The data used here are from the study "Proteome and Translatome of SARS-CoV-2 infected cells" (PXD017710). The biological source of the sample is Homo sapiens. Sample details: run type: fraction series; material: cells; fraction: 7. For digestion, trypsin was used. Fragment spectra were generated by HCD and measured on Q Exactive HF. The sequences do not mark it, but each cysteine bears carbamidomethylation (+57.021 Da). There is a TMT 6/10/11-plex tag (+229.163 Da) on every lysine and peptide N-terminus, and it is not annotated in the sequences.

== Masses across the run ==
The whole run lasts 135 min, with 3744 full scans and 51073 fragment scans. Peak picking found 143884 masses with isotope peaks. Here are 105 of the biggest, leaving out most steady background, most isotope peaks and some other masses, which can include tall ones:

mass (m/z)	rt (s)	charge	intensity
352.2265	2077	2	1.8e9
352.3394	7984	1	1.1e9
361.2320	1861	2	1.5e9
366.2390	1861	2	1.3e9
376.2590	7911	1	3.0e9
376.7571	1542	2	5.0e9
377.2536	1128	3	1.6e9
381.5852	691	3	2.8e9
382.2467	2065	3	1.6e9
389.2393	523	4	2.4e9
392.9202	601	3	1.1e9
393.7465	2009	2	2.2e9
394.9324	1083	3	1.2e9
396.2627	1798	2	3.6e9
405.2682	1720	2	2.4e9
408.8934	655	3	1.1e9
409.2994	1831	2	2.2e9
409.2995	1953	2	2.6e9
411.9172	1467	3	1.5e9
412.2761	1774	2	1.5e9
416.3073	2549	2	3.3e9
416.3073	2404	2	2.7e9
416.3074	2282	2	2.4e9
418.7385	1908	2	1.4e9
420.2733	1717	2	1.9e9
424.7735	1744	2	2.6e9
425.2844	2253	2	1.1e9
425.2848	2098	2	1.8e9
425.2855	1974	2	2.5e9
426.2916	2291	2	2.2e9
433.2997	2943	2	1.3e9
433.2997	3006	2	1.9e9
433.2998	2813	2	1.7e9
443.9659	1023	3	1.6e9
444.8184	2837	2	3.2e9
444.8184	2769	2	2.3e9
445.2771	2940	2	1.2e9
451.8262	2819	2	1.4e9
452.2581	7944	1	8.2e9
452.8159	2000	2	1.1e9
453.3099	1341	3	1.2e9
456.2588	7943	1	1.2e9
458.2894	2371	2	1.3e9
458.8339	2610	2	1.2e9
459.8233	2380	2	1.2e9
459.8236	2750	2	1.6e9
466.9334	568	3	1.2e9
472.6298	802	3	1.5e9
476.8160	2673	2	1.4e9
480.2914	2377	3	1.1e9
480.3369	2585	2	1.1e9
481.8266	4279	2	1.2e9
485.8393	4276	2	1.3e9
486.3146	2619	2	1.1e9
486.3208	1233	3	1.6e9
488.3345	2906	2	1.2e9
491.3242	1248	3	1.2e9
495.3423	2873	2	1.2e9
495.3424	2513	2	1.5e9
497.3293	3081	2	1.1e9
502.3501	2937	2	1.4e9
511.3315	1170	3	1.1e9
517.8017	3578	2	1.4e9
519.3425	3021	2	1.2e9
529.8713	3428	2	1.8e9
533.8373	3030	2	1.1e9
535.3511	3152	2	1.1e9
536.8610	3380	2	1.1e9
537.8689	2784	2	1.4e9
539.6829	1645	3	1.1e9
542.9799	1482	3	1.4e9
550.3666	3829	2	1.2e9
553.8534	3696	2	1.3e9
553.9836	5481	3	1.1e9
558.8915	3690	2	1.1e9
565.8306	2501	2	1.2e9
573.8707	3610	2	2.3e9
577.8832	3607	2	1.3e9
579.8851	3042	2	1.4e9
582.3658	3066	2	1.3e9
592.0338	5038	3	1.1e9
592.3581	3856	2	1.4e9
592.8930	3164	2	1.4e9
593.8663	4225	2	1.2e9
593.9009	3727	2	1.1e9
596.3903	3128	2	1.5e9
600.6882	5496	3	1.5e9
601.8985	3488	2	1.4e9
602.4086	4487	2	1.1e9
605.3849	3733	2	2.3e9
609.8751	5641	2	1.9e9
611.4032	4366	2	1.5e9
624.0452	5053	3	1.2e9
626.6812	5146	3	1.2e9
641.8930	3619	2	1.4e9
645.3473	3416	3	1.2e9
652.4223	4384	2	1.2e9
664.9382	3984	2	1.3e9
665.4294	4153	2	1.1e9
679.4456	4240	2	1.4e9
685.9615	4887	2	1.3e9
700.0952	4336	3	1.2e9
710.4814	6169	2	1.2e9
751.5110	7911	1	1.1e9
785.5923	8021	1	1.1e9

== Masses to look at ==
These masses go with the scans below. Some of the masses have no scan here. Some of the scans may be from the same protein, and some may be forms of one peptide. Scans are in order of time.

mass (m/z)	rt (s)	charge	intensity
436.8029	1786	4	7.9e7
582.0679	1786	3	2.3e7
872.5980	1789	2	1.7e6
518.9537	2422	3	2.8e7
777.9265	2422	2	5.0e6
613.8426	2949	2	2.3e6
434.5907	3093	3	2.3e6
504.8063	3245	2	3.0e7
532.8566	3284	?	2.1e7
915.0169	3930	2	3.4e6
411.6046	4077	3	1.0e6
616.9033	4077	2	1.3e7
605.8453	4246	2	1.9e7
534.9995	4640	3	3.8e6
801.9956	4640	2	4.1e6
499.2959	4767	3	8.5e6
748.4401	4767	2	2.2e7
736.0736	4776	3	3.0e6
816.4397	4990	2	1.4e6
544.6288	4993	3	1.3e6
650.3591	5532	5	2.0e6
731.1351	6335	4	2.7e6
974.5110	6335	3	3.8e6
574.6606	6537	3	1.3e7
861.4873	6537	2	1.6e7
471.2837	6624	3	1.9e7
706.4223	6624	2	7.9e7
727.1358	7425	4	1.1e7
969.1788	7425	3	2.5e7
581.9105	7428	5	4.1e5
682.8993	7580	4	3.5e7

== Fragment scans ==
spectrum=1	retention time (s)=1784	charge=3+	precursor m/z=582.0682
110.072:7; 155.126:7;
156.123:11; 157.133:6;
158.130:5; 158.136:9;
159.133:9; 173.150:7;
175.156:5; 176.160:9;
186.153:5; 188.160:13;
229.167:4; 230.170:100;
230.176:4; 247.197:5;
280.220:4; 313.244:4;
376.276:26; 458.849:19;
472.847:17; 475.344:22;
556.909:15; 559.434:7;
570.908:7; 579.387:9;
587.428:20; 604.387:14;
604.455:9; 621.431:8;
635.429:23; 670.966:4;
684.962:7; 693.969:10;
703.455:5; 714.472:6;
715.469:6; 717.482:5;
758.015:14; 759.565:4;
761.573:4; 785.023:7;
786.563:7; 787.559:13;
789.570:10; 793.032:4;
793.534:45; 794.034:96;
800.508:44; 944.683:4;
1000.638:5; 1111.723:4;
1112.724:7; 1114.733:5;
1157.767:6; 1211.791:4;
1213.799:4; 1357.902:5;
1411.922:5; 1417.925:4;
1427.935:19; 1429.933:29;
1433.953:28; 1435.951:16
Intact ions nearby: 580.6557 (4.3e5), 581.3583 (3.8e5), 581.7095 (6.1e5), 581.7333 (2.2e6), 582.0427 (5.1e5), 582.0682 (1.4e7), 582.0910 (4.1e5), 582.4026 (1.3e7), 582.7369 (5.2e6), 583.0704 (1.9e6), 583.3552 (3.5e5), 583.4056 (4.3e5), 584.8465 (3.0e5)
What each peak is: [(376.276, "y1"), (475.344, "y2"), (604.387, "y3"), (703.455, "y4"), (800.508, "y5"), (1157.767, "y6"), (579.387, "y6++"), (587.428, "b1"), (944.683, "b2"), (472.847, "b2++"), (570.908, "b4++"), (635.429, "b5++"), (684.962, "b6++"), (559.434, "a1"), (230.170, "cleaved tag")]
Candidate sequences:
1. KKPVEVK	99%

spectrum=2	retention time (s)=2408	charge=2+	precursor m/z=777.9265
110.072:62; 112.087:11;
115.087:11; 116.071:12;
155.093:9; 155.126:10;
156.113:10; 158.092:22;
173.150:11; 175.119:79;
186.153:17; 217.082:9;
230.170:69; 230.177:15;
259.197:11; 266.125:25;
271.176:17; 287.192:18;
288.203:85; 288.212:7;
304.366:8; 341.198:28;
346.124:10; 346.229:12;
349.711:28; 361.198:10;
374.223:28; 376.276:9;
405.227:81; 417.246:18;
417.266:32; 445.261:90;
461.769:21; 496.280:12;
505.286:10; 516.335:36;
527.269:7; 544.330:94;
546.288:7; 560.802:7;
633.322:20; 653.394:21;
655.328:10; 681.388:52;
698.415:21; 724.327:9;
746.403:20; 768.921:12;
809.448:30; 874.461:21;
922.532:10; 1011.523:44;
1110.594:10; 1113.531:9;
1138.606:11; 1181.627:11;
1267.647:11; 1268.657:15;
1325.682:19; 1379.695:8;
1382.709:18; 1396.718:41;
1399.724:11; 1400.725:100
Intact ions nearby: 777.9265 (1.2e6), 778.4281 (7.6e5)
What each peak is: [(175.119, "y1"), (288.203, "y2"), (417.246, "y3"), (546.288, "y4"), (633.322, "y5"), (746.403, "y6"), (874.461, "y7"), (1011.523, "y8"), (1110.594, "y9"), (1181.627, "y10"), (1268.657, "y11"), (287.192, "b1"), (374.223, "b2"), (445.261, "b3"), (544.330, "b4"), (681.388, "b5"), (809.448, "b6"), (405.227, "b6++"), (922.532, "b7"), (461.769, "b7++"), (505.286, "b8++"), (1138.606, "b9"), (1267.647, "b10"), (158.092, "y1-NH3"), (271.176, "y2-NH3"), (496.280, "b8-H2O++"), (560.802, "b9-H2O++"), (259.197, "a1"), (346.229, "a2"), (417.266, "a3"), (516.335, "a4"), (653.394, "a5"), (768.921, "precursor-H2O++"), (217.082, "int. SE"), (266.125, "int. HQ"), (346.124, "int. SEE"), (110.072, "immonium H"), (112.087, "immonium R-NH3"), (230.170, "cleaved tag")]
Candidate sequences:
1. GSAVHQLSEELR	99%

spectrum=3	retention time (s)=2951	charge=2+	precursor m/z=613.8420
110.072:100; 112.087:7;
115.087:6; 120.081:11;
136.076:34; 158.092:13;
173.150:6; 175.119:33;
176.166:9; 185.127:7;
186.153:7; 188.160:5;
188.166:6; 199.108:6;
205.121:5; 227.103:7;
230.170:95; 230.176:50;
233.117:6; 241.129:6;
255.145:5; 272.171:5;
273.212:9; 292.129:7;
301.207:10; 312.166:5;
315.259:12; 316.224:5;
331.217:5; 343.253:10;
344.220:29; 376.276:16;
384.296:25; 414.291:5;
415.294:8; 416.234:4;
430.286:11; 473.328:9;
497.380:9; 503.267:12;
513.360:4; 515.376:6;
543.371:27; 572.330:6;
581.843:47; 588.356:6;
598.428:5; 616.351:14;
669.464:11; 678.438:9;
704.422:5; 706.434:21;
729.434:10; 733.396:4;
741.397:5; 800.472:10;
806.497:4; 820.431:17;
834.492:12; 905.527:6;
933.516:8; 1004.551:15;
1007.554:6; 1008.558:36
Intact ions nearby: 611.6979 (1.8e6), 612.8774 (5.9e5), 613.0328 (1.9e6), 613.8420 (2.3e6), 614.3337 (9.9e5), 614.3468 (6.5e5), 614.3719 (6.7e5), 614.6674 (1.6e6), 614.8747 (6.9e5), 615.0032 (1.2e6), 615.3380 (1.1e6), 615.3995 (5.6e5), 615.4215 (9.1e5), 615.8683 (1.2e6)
What each peak is: [(175.119, "y1"), (343.253, "b1"), (430.286, "b2"), (543.371, "b3"), (706.434, "b4"), (834.492, "b5"), (905.527, "b6"), (158.092, "y1-NH3"), (733.396, "y6-CH4SO"), (820.431, "y7-CH4SO"), (315.259, "a1"), (515.376, "a3"), (678.438, "a4"), (806.497, "a5"), (581.843, "precursor-CH4SO++"), (112.087, "immonium R-NH3"), (136.076, "immonium Y"), (230.170, "cleaved tag")]
Candidate sequences:
1. LSLYQAM[Oxidation]R	99%

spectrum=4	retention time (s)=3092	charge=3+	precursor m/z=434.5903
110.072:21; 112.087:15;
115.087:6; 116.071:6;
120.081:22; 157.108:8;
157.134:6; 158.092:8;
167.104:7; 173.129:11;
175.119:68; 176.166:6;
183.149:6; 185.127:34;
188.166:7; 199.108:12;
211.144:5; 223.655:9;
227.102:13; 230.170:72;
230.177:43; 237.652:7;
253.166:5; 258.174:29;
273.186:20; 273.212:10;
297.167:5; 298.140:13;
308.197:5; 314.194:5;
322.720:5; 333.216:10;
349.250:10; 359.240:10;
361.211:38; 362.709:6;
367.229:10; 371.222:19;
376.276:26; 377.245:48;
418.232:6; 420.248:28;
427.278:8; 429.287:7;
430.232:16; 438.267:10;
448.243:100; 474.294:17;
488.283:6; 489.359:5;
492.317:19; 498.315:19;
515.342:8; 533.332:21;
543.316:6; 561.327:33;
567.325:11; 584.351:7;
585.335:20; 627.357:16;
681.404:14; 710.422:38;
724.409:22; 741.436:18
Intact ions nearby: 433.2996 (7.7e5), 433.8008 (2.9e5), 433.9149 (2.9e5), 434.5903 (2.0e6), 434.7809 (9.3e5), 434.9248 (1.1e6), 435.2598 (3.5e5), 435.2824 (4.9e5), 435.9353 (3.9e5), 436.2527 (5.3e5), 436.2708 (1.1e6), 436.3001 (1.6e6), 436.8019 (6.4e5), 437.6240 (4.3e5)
What each peak is: [(175.119, "y1"), (515.342, "y4"), (258.174, "y4++"), (741.436, "y6"), (371.222, "y6++"), (361.211, "b1"), (448.243, "b2"), (561.327, "b3"), (157.108, "y1-H2O"), (158.092, "y1-NH3"), (314.194, "y2-NH3"), (427.278, "y3-NH3"), (498.315, "y4-NH3"), (627.357, "y5-NH3"), (724.409, "y6-NH3"), (362.709, "y6-NH3++"), (430.232, "b2-H2O"), (543.316, "b3-H2O"), (333.216, "a1"), (420.248, "a2"), (533.332, "a3"), (157.134, "int. AL-CO"), (183.149, "int. IP-CO"), (185.127, "int. AL"), (199.108, "int. PE-CO"), (211.144, "int. IP"), (227.102, "int. PE"), (298.140, "int. PEA"), (567.325, "int. PEALR"), (112.087, "immonium R-NH3"), (230.170, "cleaved tag")]
Candidate sequences:
1. MSIPEALRR	99%

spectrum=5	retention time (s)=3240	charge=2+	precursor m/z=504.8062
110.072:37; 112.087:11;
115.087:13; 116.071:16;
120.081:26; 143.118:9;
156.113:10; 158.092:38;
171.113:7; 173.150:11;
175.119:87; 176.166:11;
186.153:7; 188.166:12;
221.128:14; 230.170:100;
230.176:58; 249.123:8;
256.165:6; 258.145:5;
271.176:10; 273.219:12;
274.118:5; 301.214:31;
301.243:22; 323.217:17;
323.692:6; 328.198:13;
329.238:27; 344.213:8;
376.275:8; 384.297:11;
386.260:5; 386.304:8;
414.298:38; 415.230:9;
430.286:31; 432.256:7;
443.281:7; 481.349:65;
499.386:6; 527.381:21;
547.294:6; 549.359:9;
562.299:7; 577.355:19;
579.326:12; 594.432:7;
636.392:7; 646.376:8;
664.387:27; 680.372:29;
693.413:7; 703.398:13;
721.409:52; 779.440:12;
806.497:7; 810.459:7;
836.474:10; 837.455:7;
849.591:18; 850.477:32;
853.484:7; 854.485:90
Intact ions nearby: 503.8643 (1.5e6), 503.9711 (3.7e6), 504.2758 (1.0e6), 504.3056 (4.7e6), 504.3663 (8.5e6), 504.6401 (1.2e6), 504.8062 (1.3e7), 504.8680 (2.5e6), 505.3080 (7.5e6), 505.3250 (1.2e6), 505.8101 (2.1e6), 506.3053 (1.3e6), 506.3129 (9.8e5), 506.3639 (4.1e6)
What each peak is: [(175.119, "y1"), (432.256, "y4"), (579.326, "y5"), (680.372, "y6"), (329.238, "b1"), (430.286, "b2"), (577.355, "b3"), (664.387, "b4"), (721.409, "b5"), (158.092, "y1-NH3"), (271.176, "y2-NH3"), (328.198, "y3-NH3"), (415.230, "y4-NH3"), (562.299, "y5-NH3"), (646.376, "b4-H2O"), (703.398, "b5-H2O"), (301.243, "a1"), (549.359, "a3"), (636.392, "a4"), (693.413, "a5"), (258.145, "int. SGL"), (112.087, "immonium R-NH3"), (120.081, "immonium F"), (230.170, "cleaved tag")]
Candidate sequences:
1. VTFSGLR	99%

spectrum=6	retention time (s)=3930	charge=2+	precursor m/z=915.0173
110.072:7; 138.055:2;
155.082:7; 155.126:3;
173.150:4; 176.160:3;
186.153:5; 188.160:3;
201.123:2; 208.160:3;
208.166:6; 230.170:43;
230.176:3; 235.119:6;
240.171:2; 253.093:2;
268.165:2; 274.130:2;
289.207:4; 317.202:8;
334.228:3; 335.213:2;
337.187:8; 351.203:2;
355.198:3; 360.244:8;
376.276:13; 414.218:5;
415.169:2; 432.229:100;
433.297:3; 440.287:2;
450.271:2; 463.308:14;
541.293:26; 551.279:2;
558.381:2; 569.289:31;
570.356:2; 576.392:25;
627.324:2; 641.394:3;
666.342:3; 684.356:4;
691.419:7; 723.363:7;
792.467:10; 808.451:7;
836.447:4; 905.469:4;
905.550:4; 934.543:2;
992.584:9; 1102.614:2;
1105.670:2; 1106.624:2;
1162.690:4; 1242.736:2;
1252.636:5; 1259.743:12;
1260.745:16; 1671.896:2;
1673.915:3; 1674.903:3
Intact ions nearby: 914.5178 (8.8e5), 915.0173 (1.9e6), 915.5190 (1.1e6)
What each peak is: [(376.276, "y1"), (463.308, "y2"), (576.392, "y3"), (691.419, "y4"), (792.467, "y5"), (905.550, "y6"), (992.584, "y7"), (1105.670, "y8"), (1162.690, "y9"), (1259.743, "y10"), (317.202, "b1"), (432.229, "b2"), (569.289, "b3"), (666.342, "b4"), (723.363, "b5"), (836.447, "b6"), (1252.636, "b10"), (558.381, "y3-H2O"), (414.218, "b2-H2O"), (551.279, "b3-H2O"), (905.469, "b7-H2O"), (289.207, "a1"), (541.293, "a3"), (808.451, "a6"), (155.082, "int. PG"), (201.123, "int. IS"), (235.119, "int. HP"), (253.093, "int. DH"), (268.165, "int. PGI"), (355.198, "int. PGIS"), (110.072, "immonium H"), (230.170, "cleaved tag"), (1260.745, "y10 isotope")]
Candidate sequences:
1. SDHPGISITDLSK as its M+1 isotope	99%

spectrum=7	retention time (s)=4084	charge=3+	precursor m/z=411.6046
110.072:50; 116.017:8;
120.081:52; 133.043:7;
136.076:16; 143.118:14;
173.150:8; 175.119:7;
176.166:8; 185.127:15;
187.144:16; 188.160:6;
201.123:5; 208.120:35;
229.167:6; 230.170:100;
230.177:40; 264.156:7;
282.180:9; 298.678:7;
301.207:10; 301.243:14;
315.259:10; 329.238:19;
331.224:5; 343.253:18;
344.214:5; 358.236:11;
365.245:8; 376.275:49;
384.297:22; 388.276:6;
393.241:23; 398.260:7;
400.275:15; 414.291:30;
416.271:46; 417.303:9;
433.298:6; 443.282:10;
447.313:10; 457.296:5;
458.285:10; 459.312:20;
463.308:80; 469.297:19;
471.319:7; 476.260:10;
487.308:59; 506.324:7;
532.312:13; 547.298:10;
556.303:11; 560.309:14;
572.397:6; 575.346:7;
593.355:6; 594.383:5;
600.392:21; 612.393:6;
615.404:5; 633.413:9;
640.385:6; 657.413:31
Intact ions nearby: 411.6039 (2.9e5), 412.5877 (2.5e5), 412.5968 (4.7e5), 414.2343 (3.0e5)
What each peak is: [(376.275, "y1"), (463.308, "y2"), (633.413, "y4"), (329.238, "b1"), (416.271, "b2"), (487.308, "b3"), (600.392, "b4"), (657.413, "b5"), (615.404, "y4-H2O"), (398.260, "b2-H2O"), (469.297, "b3-H2O"), (301.243, "a1"), (388.276, "a2"), (459.312, "a3"), (572.397, "a4"), (230.170, "cleaved tag")]
Candidate sequences:
1. VSALGLSK	99%

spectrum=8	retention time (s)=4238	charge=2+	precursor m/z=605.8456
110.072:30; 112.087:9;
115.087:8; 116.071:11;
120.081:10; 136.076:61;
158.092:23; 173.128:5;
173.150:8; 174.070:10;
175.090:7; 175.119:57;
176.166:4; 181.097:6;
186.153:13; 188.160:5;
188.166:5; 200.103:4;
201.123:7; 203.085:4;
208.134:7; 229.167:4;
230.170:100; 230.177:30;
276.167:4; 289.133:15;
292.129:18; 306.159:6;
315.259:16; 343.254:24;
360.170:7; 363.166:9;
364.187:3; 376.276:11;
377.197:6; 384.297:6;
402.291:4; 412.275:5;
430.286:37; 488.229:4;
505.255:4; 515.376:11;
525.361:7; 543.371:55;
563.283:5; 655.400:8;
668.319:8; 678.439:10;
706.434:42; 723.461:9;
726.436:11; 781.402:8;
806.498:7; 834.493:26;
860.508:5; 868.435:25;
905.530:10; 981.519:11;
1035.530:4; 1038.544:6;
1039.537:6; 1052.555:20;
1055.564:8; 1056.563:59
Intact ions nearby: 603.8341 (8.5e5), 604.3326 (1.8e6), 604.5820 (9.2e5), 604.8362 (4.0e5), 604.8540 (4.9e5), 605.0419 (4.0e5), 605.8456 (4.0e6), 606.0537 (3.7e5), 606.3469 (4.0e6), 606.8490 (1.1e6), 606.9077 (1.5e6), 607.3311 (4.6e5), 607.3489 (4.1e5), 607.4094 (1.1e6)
Compared with scan 3, the neutral mass is about 15.99 Da lighter. Shared peaks include scan 3's b1, b2, b3, b4, b5, b6 and y1.
What each peak is: [(175.119, "y1"), (306.159, "y2"), (377.197, "y3"), (505.255, "y4"), (668.319, "y5"), (781.402, "y6"), (868.435, "y7"), (343.254, "b1"), (430.286, "b2"), (543.371, "b3"), (706.434, "b4"), (834.493, "b5"), (905.530, "b6"), (158.092, "y1-NH3"), (289.133, "y2-NH3"), (360.170, "y3-NH3"), (488.229, "y4-NH3"), (412.275, "b2-H2O"), (525.361, "b3-H2O"), (315.259, "a1"), (402.291, "a2"), (515.376, "a3"), (678.439, "a4"), (806.498, "a5"), (173.128, "int. SL-CO"), (175.090, "int. AM-CO"), (200.103, "int. QA"), (201.123, "int. SL"), (203.085, "int. AM"), (292.129, "int. YQ"), (363.166, "int. YQA"), (364.187, "int. SLY"), (112.087, "immonium R-NH3"), (136.076, "immonium Y"), (230.170, "cleaved tag")]
Candidate sequences:
1. LSLYQAMR	99%

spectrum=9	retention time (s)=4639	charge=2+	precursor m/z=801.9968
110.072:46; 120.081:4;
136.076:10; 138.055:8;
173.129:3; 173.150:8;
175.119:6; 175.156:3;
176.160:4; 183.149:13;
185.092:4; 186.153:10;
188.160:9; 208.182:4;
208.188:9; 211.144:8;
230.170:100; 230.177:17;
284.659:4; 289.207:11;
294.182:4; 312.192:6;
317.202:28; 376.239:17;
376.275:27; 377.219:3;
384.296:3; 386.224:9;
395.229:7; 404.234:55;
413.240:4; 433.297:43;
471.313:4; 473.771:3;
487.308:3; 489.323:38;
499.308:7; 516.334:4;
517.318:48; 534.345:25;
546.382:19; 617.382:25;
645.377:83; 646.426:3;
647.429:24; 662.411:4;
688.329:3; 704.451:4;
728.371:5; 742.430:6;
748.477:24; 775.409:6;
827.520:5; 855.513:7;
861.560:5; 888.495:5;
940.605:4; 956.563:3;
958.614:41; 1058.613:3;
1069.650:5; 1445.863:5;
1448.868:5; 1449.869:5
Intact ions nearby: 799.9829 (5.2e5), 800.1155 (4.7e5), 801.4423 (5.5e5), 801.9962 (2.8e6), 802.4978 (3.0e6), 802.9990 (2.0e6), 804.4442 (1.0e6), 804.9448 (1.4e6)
What each peak is: [(376.275, "y1"), (433.297, "y2"), (546.382, "y3"), (647.429, "y4"), (748.477, "y5"), (861.560, "y6"), (958.614, "y7"), (317.202, "b1"), (404.234, "b2"), (517.318, "b3"), (645.377, "b4"), (742.430, "b5"), (855.513, "b6"), (956.563, "b7"), (940.605, "y7-H2O"), (1069.650, "y8-NH3"), (386.224, "b2-H2O"), (499.308, "b3-H2O"), (289.207, "a1"), (376.239, "a2"), (489.323, "a3"), (617.382, "a4"), (827.520, "a6"), (183.149, "int. PI-CO"), (211.144, "int. PI"), (294.182, "int. PIT-H2O"), (312.192, "int. PIT"), (413.240, "int. PITT"), (230.170, "cleaved tag")]
Candidate sequences:
1. SSLQPITTLGK	99%

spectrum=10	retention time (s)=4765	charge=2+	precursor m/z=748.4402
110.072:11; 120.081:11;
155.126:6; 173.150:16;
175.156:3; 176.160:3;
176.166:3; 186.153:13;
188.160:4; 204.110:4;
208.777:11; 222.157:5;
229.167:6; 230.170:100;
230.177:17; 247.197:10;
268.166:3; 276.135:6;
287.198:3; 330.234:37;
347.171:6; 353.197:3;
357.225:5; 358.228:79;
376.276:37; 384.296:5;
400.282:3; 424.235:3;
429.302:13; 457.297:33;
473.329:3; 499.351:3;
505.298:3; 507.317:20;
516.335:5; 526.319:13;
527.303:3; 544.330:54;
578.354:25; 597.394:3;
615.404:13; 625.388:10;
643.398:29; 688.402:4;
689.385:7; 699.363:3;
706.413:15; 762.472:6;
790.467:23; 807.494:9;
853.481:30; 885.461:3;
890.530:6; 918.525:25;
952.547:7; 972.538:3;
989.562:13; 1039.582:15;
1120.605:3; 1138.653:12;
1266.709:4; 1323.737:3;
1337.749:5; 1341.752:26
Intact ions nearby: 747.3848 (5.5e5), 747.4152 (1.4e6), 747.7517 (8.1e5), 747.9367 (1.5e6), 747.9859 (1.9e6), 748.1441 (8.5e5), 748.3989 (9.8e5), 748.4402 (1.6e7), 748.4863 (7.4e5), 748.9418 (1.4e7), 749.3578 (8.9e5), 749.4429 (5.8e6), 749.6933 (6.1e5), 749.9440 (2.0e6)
What each peak is: [(376.276, "y1"), (507.317, "y2"), (578.354, "y3"), (706.413, "y4"), (853.481, "y5"), (952.547, "y6"), (1039.582, "y7"), (1138.653, "y8"), (358.228, "b1"), (457.297, "b2"), (544.330, "b3"), (643.398, "b4"), (790.467, "b5"), (918.525, "b6"), (989.562, "b7"), (1120.605, "b8"), (688.402, "y4-H2O"), (689.385, "y4-NH3"), (526.319, "b3-H2O"), (527.303, "b3-NH3"), (625.388, "b4-H2O"), (972.538, "b7-NH3"), (330.234, "a1"), (429.302, "a2"), (516.335, "a3"), (615.404, "a4"), (762.472, "a5"), (890.530, "a6"), (276.135, "int. FQ"), (347.171, "int. FQA"), (120.081, "immonium F"), (230.170, "cleaved tag")]
Candidate sequences:
1. QVSVFQAMK	99%

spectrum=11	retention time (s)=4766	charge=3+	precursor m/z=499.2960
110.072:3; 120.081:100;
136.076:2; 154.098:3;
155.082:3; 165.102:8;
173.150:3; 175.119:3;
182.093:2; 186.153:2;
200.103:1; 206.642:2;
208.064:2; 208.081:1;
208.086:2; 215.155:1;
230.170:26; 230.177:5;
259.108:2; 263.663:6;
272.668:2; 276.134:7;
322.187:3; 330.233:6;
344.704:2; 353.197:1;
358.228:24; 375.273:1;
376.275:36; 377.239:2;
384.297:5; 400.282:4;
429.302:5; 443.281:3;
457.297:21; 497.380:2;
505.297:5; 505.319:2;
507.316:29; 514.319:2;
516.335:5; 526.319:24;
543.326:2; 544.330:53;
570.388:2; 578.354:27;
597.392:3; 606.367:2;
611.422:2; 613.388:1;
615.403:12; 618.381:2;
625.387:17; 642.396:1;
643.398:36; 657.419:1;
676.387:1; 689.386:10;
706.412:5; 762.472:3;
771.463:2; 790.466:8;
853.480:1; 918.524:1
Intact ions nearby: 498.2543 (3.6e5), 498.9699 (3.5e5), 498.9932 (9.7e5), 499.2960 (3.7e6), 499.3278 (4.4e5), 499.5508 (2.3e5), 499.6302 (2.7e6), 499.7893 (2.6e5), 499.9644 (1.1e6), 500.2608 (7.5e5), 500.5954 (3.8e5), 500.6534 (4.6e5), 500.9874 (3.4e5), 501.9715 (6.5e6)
The same neutral mass as scan 10, in a different charge state and at about the same time. The peaks in common include scan 10's b4, b5, b6, y1, y2, y3, y4 and y5.
What each peak is: [(376.275, "y1"), (507.316, "y2"), (578.354, "y3"), (706.412, "y4"), (853.480, "y5"), (358.228, "b1"), (457.297, "b2"), (544.330, "b3"), (643.398, "b4"), (790.466, "b5"), (918.524, "b6"), (689.386, "y4-NH3"), (526.319, "b3-H2O"), (625.387, "b4-H2O"), (330.233, "a1"), (429.302, "a2"), (516.335, "a3"), (615.403, "a4"), (762.472, "a5"), (200.103, "int. QA"), (276.134, "int. FQ"), (120.081, "immonium F"), (230.170, "cleaved tag")]
Candidate sequences:
1. QVSVFQAMK	99%

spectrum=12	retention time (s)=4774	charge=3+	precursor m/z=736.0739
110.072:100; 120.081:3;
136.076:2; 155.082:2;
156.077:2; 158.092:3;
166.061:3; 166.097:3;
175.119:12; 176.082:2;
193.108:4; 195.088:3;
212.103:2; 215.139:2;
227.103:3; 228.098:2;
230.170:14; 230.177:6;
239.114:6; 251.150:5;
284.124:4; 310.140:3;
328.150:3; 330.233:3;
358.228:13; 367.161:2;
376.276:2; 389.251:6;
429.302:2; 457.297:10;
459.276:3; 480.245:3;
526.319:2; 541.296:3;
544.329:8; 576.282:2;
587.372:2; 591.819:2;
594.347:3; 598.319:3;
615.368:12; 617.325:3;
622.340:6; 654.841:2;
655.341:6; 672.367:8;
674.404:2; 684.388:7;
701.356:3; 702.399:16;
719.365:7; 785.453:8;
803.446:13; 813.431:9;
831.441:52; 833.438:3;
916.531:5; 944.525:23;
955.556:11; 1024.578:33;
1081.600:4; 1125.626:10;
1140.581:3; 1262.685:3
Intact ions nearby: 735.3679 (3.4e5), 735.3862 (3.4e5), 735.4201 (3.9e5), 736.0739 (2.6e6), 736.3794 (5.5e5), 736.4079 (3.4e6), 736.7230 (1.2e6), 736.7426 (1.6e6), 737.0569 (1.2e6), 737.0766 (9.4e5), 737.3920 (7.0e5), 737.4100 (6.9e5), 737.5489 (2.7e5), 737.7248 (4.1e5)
What each peak is: [(175.119, "y1"), (389.251, "y3"), (672.367, "y6"), (785.453, "y7"), (955.556, "y9"), (1024.578, "y10"), (1125.626, "y11"), (1262.685, "y12"), (358.228, "b1"), (457.297, "b2"), (544.329, "b3"), (615.368, "b4"), (702.399, "b5"), (831.441, "b6"), (944.525, "b7"), (541.296, "b8++"), (591.819, "b9++"), (654.841, "b11++"), (158.092, "y1-NH3"), (598.319, "y5-NH3"), (655.341, "y6-NH3"), (526.319, "b3-H2O"), (684.388, "b5-H2O"), (813.431, "b6-H2O"), (617.325, "b10-H2O++"), (330.233, "a1"), (429.302, "a2"), (587.372, "a4"), (674.404, "a5"), (803.446, "a6"), (916.531, "a7"), (155.082, "int. GP"), (215.139, "int. TL"), (227.103, "int. PE"), (228.098, "int. TS[Dehydrated]G"), (239.114, "int. HT"), (251.150, "int. LH"), (284.124, "int. GPE"), (310.140, "int. PET-H2O"), (328.150, "int. PET"), (110.072, "immonium H"), (230.170, "cleaved tag")]
Candidate sequences:
1. QVSASELHTS[Dehydrated]GILGPETLR	90%

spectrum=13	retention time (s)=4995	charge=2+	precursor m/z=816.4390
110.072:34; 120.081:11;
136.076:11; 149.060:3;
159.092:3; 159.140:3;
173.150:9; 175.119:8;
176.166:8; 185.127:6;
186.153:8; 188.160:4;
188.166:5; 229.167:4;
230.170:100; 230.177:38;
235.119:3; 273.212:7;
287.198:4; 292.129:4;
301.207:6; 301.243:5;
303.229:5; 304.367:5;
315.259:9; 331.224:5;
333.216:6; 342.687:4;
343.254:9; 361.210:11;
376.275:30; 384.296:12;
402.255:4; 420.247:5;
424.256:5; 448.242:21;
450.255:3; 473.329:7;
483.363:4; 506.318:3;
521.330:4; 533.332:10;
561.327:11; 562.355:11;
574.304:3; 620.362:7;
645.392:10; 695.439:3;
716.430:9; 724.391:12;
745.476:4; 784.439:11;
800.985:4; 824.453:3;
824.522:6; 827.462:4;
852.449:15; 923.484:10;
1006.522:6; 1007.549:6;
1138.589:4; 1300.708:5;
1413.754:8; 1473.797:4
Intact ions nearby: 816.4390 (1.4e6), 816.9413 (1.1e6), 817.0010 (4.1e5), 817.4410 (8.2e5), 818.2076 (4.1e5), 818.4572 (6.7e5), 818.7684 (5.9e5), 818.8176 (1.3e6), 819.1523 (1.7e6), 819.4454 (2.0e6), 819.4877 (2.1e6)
What each peak is: [(376.275, "y1"), (562.355, "y2"), (361.210, "b1"), (448.242, "b2"), (561.327, "b3"), (724.391, "b4"), (852.449, "b5"), (923.484, "b6"), (645.392, "y3-CH4SO"), (716.430, "y4-CH4SO"), (1007.549, "y6-CH4SO"), (1006.522, "b7-CH4SO"), (333.216, "a1"), (420.247, "a2"), (533.332, "a3"), (824.453, "a5"), (784.439, "precursor-CH4SO++"), (136.076, "immonium Y"), (159.092, "immonium W"), (230.170, "cleaved tag")]
Candidate sequences:
1. MSIYQAM[Oxidation]WK	99%

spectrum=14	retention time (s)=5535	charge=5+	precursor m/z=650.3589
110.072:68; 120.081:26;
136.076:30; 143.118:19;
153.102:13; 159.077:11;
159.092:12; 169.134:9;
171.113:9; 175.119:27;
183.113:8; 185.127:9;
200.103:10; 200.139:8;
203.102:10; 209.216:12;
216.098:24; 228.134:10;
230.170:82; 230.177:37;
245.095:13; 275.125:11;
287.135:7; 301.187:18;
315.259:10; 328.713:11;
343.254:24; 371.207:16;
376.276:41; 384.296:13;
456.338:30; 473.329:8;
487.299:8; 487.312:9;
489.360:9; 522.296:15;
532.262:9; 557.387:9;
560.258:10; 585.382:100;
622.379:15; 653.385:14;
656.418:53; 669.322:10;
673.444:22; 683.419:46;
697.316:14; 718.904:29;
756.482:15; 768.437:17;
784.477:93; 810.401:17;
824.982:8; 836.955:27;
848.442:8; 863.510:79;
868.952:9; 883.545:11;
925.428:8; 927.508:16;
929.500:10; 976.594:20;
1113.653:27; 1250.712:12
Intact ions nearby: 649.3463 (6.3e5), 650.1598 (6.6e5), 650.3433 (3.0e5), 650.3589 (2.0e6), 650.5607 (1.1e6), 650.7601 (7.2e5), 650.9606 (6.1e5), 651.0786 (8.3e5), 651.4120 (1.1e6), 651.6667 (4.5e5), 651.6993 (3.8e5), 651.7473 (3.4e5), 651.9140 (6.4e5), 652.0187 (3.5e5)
What each peak is: [(175.119, "y1"), (487.299, "y4"), (683.419, "y6"), (927.508, "y8"), (868.952, "y15++"), (343.254, "b1"), (456.338, "b2"), (585.382, "b3"), (656.418, "b4"), (784.477, "b5"), (883.545, "b6"), (863.510, "y8-CH4SO"), (976.594, "y9-CH4SO"), (1113.653, "y10-CH4SO"), (1250.712, "y11-CH4SO"), (836.955, "y15-CH4SO++"), (315.259, "a1"), (557.387, "a3"), (756.482, "a5"), (216.098, "int. TGG"), (228.134, "int. GGI"), (287.135, "int. ATGG"), (560.258, "int. PTSHH"), (697.316, "int. PTSHHH"), (110.072, "immonium H"), (230.170, "cleaved tag")]
Candidate sequences:
1. LLEAQVATGGIIDPTSHHHLPM[Oxidation]PVAIQR as its M+1 isotope	90%

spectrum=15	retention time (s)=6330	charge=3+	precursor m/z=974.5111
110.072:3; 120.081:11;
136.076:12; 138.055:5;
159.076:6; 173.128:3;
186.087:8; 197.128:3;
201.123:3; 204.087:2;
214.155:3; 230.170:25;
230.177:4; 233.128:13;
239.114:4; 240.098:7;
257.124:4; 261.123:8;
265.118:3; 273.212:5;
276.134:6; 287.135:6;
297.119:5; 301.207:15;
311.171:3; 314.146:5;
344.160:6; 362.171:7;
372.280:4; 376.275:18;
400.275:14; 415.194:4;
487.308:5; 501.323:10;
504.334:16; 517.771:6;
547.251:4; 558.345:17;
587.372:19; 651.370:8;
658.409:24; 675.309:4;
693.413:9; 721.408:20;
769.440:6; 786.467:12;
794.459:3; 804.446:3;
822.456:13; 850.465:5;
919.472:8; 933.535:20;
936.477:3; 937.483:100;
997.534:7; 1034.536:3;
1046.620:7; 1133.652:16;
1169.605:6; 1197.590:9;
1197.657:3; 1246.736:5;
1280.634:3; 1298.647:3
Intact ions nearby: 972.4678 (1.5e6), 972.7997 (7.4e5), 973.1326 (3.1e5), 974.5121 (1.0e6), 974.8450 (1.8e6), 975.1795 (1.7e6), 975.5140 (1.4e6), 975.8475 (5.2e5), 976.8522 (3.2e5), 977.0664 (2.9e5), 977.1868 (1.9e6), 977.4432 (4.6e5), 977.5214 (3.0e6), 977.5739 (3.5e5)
What each peak is: [(376.275, "y1"), (504.334, "y2"), (651.370, "y3"), (850.465, "y5"), (997.534, "y6"), (1197.657, "y8"), (301.207, "b1"), (400.275, "b2"), (501.323, "b3"), (558.345, "b4"), (721.408, "b5"), (822.456, "b6"), (937.483, "b7"), (1034.536, "b8"), (1197.590, "b9"), (1298.647, "b10"), (487.308, "y2-NH3"), (587.372, "y3-CH4SO"), (658.409, "y4-CH4SO"), (786.467, "y5-CH4SO"), (933.535, "y6-CH4SO"), (1046.620, "y7-CH4SO"), (1133.652, "y8-CH4SO"), (1246.736, "y9-CH4SO"), (804.446, "b6-H2O"), (919.472, "b7-H2O"), (1280.634, "b10-H2O"), (273.212, "a1"), (372.280, "a2"), (693.413, "a5"), (794.459, "a6"), (1169.605, "a9"), (159.076, "int. TG"), (173.128, "int. VT-CO"), (186.087, "int. GQ"), (201.123, "int. VT"), (233.128, "int. PY-CO"), (257.124, "int. QQ"), (261.123, "int. PY"), (265.118, "int. YT"), (276.134, "int. FQ"), (287.135, "int. TGQ"), (314.146, "int. GQQ"), (344.160, "int. PYT-H2O"), (362.171, "int. PYT"), (415.194, "int. TGQQ"), (547.251, "int. PYTGQ"), (675.309, "int. PYTGQQ"), (120.081, "immonium F"), (136.076, "immonium Y"), (230.170, "cleaved tag")]
Candidate sequences:
1. AVTGYTDPYTGQQISLFQAM[Oxidation]QK	99%

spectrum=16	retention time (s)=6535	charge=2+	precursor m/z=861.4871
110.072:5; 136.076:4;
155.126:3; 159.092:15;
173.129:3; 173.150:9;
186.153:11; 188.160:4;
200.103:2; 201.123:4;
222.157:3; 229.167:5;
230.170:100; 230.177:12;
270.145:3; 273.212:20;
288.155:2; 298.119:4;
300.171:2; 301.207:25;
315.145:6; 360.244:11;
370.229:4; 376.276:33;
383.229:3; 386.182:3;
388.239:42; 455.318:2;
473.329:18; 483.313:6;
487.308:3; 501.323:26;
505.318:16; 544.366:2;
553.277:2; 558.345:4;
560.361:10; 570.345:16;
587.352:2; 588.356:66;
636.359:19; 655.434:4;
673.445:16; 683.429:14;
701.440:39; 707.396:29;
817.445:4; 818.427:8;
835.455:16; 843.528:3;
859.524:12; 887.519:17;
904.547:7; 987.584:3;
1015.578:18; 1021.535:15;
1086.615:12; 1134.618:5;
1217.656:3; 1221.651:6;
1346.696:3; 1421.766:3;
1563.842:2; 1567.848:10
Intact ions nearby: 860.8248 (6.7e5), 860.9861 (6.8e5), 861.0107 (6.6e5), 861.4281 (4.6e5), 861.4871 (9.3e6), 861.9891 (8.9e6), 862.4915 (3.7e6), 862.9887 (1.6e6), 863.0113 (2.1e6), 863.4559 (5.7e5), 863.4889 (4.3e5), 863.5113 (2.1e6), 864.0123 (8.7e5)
What each peak is: [(376.276, "y1"), (505.318, "y2"), (636.359, "y3"), (707.396, "y4"), (835.455, "y5"), (1021.535, "y6"), (1134.618, "y7"), (1221.651, "y8"), (1421.766, "y10"), (301.207, "b1"), (388.239, "b2"), (501.323, "b3"), (588.356, "b4"), (701.440, "b5"), (887.519, "b6"), (1015.578, "b7"), (1086.615, "b8"), (1217.656, "b9"), (1346.696, "b10"), (487.308, "y2-H2O"), (817.445, "y5-H2O"), (818.427, "y5-NH3"), (370.229, "b2-H2O"), (483.313, "b3-H2O"), (570.345, "b4-H2O"), (683.429, "b5-H2O"), (273.212, "a1"), (360.244, "a2"), (473.329, "a3"), (560.361, "a4"), (673.445, "a5"), (859.524, "a6"), (987.584, "a7"), (173.129, "int. SL-CO"), (200.103, "int. QA"), (201.123, "int. SL"), (270.145, "int. SLS-H2O"), (288.155, "int. SLS"), (300.171, "int. LW"), (315.145, "int. WQ"), (386.182, "int. WQA"), (159.092, "immonium W"), (230.170, "cleaved tag")]
Candidate sequences:
1. ASLSLWQAMEK	99%

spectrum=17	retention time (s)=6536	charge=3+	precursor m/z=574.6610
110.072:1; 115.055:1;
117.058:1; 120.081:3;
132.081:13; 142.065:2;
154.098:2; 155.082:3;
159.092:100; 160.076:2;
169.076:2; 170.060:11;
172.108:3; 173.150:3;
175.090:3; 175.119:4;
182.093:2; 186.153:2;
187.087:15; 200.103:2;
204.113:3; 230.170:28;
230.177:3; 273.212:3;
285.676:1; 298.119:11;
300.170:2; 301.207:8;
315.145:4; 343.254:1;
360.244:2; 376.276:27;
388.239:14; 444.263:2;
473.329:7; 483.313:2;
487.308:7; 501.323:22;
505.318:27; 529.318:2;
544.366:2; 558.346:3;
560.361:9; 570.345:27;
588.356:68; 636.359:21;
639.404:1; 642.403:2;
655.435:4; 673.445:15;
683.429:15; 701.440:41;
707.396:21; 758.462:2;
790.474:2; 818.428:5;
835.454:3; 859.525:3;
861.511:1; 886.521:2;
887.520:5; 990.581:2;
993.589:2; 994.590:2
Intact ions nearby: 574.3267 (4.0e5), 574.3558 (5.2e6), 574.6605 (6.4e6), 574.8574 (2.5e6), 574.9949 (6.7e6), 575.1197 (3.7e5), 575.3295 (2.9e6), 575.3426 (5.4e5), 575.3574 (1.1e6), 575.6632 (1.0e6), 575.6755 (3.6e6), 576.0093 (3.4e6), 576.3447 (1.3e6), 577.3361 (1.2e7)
The same neutral mass as scan 16, at another charge and at about the same time. The peaks in common include that scan's b4, b5, b6, y1, y2, y3, y4 and y5.
What each peak is: [(376.276, "y1"), (505.318, "y2"), (636.359, "y3"), (707.396, "y4"), (835.454, "y5"), (301.207, "b1"), (388.239, "b2"), (501.323, "b3"), (588.356, "b4"), (701.440, "b5"), (887.520, "b6"), (487.308, "y2-H2O"), (818.428, "y5-NH3"), (483.313, "b3-H2O"), (570.345, "b4-H2O"), (683.429, "b5-H2O"), (273.212, "a1"), (360.244, "a2"), (473.329, "a3"), (560.361, "a4"), (673.445, "a5"), (859.525, "a6"), (172.108, "int. QA-CO"), (200.103, "int. QA"), (300.170, "int. LW"), (315.145, "int. WQ"), (159.092, "immonium W"), (230.170, "cleaved tag")]
Candidate sequences:
1. ASLSLWQAMEK	99%

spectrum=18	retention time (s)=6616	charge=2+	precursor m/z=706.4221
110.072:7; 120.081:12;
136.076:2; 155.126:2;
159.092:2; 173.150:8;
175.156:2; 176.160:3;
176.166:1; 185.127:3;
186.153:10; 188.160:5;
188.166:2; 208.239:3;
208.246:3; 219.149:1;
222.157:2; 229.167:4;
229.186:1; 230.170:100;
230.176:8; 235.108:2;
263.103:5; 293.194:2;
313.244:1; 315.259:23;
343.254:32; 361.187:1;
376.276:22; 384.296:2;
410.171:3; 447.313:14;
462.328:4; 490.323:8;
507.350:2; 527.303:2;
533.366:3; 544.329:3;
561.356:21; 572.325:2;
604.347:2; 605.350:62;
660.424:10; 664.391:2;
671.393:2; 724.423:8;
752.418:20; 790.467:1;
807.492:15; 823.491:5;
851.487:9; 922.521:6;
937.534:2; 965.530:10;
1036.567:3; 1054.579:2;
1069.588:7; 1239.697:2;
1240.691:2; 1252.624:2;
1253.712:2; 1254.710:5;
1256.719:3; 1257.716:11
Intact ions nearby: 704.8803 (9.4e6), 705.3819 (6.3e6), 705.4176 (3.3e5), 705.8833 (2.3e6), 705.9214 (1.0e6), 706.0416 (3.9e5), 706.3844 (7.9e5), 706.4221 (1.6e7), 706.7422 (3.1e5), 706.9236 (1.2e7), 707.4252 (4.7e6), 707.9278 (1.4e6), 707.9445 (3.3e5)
What each peak is: [(376.276, "y1"), (447.313, "y2"), (561.356, "y3"), (660.424, "y4"), (807.492, "y5"), (922.521, "y6"), (1069.588, "y7"), (343.254, "b1"), (490.323, "b2"), (605.350, "b3"), (752.418, "b4"), (851.487, "b5"), (965.530, "b6"), (1036.567, "b7"), (544.329, "y3-NH3"), (790.467, "y5-NH3"), (315.259, "a1"), (462.328, "a2"), (724.423, "a4"), (823.491, "a5"), (937.534, "a6"), (235.108, "int. FD-CO"), (263.103, "int. FD"), (361.187, "int. FVN"), (410.171, "int. FDF"), (120.081, "immonium F"), (230.170, "cleaved tag")]
Candidate sequences:
1. LFDFVNAK	99%

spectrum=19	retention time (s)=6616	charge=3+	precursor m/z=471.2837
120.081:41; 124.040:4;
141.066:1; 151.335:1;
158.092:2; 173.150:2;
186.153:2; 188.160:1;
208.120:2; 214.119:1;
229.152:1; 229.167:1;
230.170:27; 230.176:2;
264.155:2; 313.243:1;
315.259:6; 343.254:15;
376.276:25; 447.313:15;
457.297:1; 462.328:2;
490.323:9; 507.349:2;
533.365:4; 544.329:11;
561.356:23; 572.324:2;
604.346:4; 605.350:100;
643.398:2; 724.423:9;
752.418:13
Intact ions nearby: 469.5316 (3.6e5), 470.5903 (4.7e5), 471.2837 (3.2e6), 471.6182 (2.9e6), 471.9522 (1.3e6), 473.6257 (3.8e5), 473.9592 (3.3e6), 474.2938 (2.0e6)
The same neutral mass as scan 18, at another charge and at about the same time. Shared peaks include that scan's b1, b2, b3, b4, y1, y2 and y3.
What each peak is: [(376.276, "y1"), (447.313, "y2"), (561.356, "y3"), (343.254, "b1"), (490.323, "b2"), (605.350, "b3"), (752.418, "b4"), (544.329, "y3-NH3"), (643.398, "y4-NH3"), (315.259, "a1"), (462.328, "a2"), (724.423, "a4"), (214.119, "int. VN"), (120.081, "immonium F"), (230.170, "cleaved tag")]
Candidate sequences:
1. LFDFVNAK	99%

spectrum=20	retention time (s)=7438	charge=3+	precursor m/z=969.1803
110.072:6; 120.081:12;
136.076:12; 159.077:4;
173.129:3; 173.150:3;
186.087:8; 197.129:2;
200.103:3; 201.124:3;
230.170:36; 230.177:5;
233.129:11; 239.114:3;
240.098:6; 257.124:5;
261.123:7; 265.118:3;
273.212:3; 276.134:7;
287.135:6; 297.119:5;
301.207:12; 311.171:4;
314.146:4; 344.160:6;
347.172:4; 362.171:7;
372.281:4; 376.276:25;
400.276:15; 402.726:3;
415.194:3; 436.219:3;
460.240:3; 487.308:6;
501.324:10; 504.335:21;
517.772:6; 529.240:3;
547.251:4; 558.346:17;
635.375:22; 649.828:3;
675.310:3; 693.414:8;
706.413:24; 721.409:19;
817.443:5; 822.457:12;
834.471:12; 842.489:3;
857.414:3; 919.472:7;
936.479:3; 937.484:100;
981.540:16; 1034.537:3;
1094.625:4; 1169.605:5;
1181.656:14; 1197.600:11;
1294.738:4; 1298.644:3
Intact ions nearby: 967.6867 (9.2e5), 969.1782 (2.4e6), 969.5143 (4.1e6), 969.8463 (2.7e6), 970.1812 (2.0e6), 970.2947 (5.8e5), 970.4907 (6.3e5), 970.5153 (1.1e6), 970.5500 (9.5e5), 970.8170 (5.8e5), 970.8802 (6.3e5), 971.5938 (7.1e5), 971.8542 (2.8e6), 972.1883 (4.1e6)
Compared with scan 15, the neutral mass is about 15.99 Da lighter. Shared peaks include scan 15's b5, b6, b7, b8, b9, b10, y1 and y2. Moved by the same mass: scan 15's y3 to 635.375, y5 to 834.471, y6 to 981.540, y8 to 1181.656.
What each peak is: [(376.276, "y1"), (504.335, "y2"), (635.375, "y3"), (706.413, "y4"), (834.471, "y5"), (981.540, "y6"), (1094.625, "y7"), (1181.656, "y8"), (1294.738, "y9"), (301.207, "b1"), (400.276, "b2"), (501.324, "b3"), (558.346, "b4"), (721.409, "b5"), (822.457, "b6"), (937.484, "b7"), (1034.537, "b8"), (1197.600, "b9"), (1298.644, "b10"), (487.308, "y2-NH3"), (817.443, "y5-NH3"), (919.472, "b7-H2O"), (273.212, "a1"), (372.281, "a2"), (693.414, "a5"), (1169.605, "a9"), (159.077, "int. TG"), (173.129, "int. VT-CO"), (186.087, "int. GQ"), (200.103, "int. QA"), (201.124, "int. VT"), (233.129, "int. PY-CO"), (257.124, "int. QQ"), (261.123, "int. PY"), (265.118, "int. YT"), (276.134, "int. FQ"), (287.135, "int. TGQ"), (314.146, "int. GQQ"), (344.160, "int. PYT-H2O"), (347.172, "int. FQA"), (362.171, "int. PYT"), (415.194, "int. TGQQ"), (547.251, "int. PYTGQ"), (675.310, "int. PYTGQQ"), (120.081, "immonium F"), (136.076, "immonium Y"), (230.170, "cleaved tag")]
Candidate sequences:
1. AVTGYTDPYTGQQISLFQAMQK	99%

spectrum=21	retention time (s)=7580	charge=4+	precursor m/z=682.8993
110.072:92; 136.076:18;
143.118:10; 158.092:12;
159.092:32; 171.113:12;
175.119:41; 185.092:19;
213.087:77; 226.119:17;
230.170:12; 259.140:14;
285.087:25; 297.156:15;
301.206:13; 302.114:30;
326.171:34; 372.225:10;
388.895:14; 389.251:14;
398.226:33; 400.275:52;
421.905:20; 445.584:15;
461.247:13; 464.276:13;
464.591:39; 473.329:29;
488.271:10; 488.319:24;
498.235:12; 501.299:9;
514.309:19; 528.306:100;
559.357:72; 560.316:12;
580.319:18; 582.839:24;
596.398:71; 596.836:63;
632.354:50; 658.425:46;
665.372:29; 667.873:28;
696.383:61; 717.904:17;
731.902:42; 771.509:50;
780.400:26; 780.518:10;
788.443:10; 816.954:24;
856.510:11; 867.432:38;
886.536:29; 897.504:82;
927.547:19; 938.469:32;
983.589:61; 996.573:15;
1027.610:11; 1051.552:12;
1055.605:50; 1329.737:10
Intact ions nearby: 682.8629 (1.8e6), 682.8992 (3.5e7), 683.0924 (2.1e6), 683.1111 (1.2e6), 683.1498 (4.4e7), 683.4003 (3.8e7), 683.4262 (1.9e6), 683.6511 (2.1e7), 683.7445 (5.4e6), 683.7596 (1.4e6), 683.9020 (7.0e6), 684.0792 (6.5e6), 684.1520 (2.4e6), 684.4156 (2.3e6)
What each peak is: [(175.119, "y1"), (389.251, "y3"), (488.319, "y4"), (559.357, "y5"), (658.425, "y6"), (771.509, "y7"), (886.536, "y8"), (983.589, "y9"), (501.299, "b2"), (856.510, "b5"), (927.547, "b6"), (464.276, "b6++"), (1055.605, "b7"), (528.306, "b7++"), (596.836, "b8++"), (398.226, "b8+++"), (632.354, "b9++"), (421.905, "b9+++"), (667.873, "b10++"), (445.584, "b10+++"), (696.383, "b11++"), (464.591, "b11+++"), (731.902, "b12++"), (488.271, "b12+++"), (788.443, "b13++"), (816.954, "b14++"), (158.092, "y1-NH3"), (259.140, "y2-NH3"), (372.225, "y3-NH3"), (1027.610, "a7"), (143.118, "int. LG-CO"), (171.113, "int. LG"), (185.092, "int. PD-CO"), (213.087, "int. PD"), (326.171, "int. LPD"), (110.072, "immonium H"), (230.170, "cleaved tag")]
Candidate sequences:
1. RDELLAQHAAGALGLPDLVAVLTR	99%

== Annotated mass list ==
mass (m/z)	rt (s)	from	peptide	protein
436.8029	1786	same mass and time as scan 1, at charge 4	KKPVEVK	SSRP1
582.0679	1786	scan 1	KKPVEVK	SSRP1
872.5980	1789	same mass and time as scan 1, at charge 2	KKPVEVK	SSRP1
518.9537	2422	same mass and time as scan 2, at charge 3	GSAVHQLSEELR	EPPK1
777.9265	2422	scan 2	GSAVHQLSEELR	EPPK1
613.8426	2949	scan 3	LSLYQAM[Oxidation]R	EPPK1
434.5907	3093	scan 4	MSIPEALRR	EPPK1
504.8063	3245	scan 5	VTFSGLR	EPPK1
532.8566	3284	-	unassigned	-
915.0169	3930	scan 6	SDHPGISITDLSK as its M+1 isotope	SSRP1
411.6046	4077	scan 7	VSALGLSK	PTK7
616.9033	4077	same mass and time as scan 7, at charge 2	VSALGLSK	PTK7
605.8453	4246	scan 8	LSLYQAMR	EPPK1
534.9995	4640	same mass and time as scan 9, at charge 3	SSLQPITTLGK	PTK7
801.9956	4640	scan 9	SSLQPITTLGK	PTK7
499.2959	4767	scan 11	QVSVFQAMK	EPPK1
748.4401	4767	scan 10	QVSVFQAMK	EPPK1
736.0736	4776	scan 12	QVSASELHTS[Dehydrated]GILGPETLR	EPPK1
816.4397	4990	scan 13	MSIYQAM[Oxidation]WK	EPPK1
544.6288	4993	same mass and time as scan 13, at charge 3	MSIYQAM[Oxidation]WK	EPPK1
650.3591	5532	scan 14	LLEAQVATGGIIDPTSHHHLPM[Oxidation]PVAIQR as its M+1 isotope	EPPK1
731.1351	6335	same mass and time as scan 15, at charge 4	AVTGYTDPYTGQQISLFQAM[Oxidation]QK	EPPK1
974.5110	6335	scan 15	AVTGYTDPYTGQQISLFQAM[Oxidation]QK	EPPK1
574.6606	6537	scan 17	ASLSLWQAMEK	EPPK1
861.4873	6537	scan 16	ASLSLWQAMEK	EPPK1
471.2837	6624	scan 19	LFDFVNAK	SSRP1
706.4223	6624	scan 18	LFDFVNAK	SSRP1
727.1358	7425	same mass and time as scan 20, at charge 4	AVTGYTDPYTGQQISLFQAMQK	EPPK1
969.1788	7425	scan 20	AVTGYTDPYTGQQISLFQAMQK	EPPK1
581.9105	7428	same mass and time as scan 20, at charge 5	AVTGYTDPYTGQQISLFQAMQK	EPPK1
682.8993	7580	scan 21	RDELLAQHAAGALGLPDLVAVLTR	EPPK1

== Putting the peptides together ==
- Scans 1, 6, 18 and 19: 3 peptides of FACT complex subunit SSRP1 (SSRP1, Q08945). These scans cover residues 414-421, 533-539 and 567-579 of its 709 residues.
- Scans 2, 3, 4, 5, 8, 10, 11, 12, 13, 14, 15, 16, 17, 20 and 21: 11 peptides of Epiplakin (EPPK1, P58107). These scans cover residues 558-564, 687-708, 944-951, 1019-1027, 1039-1066, 1334-1344, 1585-1593, 2243-2251, 2421-2432, 2673-2696 and 2716-2734 of its 5088 residues.
- Scans 7 and 9: 2 peptides of Inactive tyrosine-protein kinase 7 (PTK7, Q13308). These scans cover residues 794-804 and 946-953 of its 1070 residues.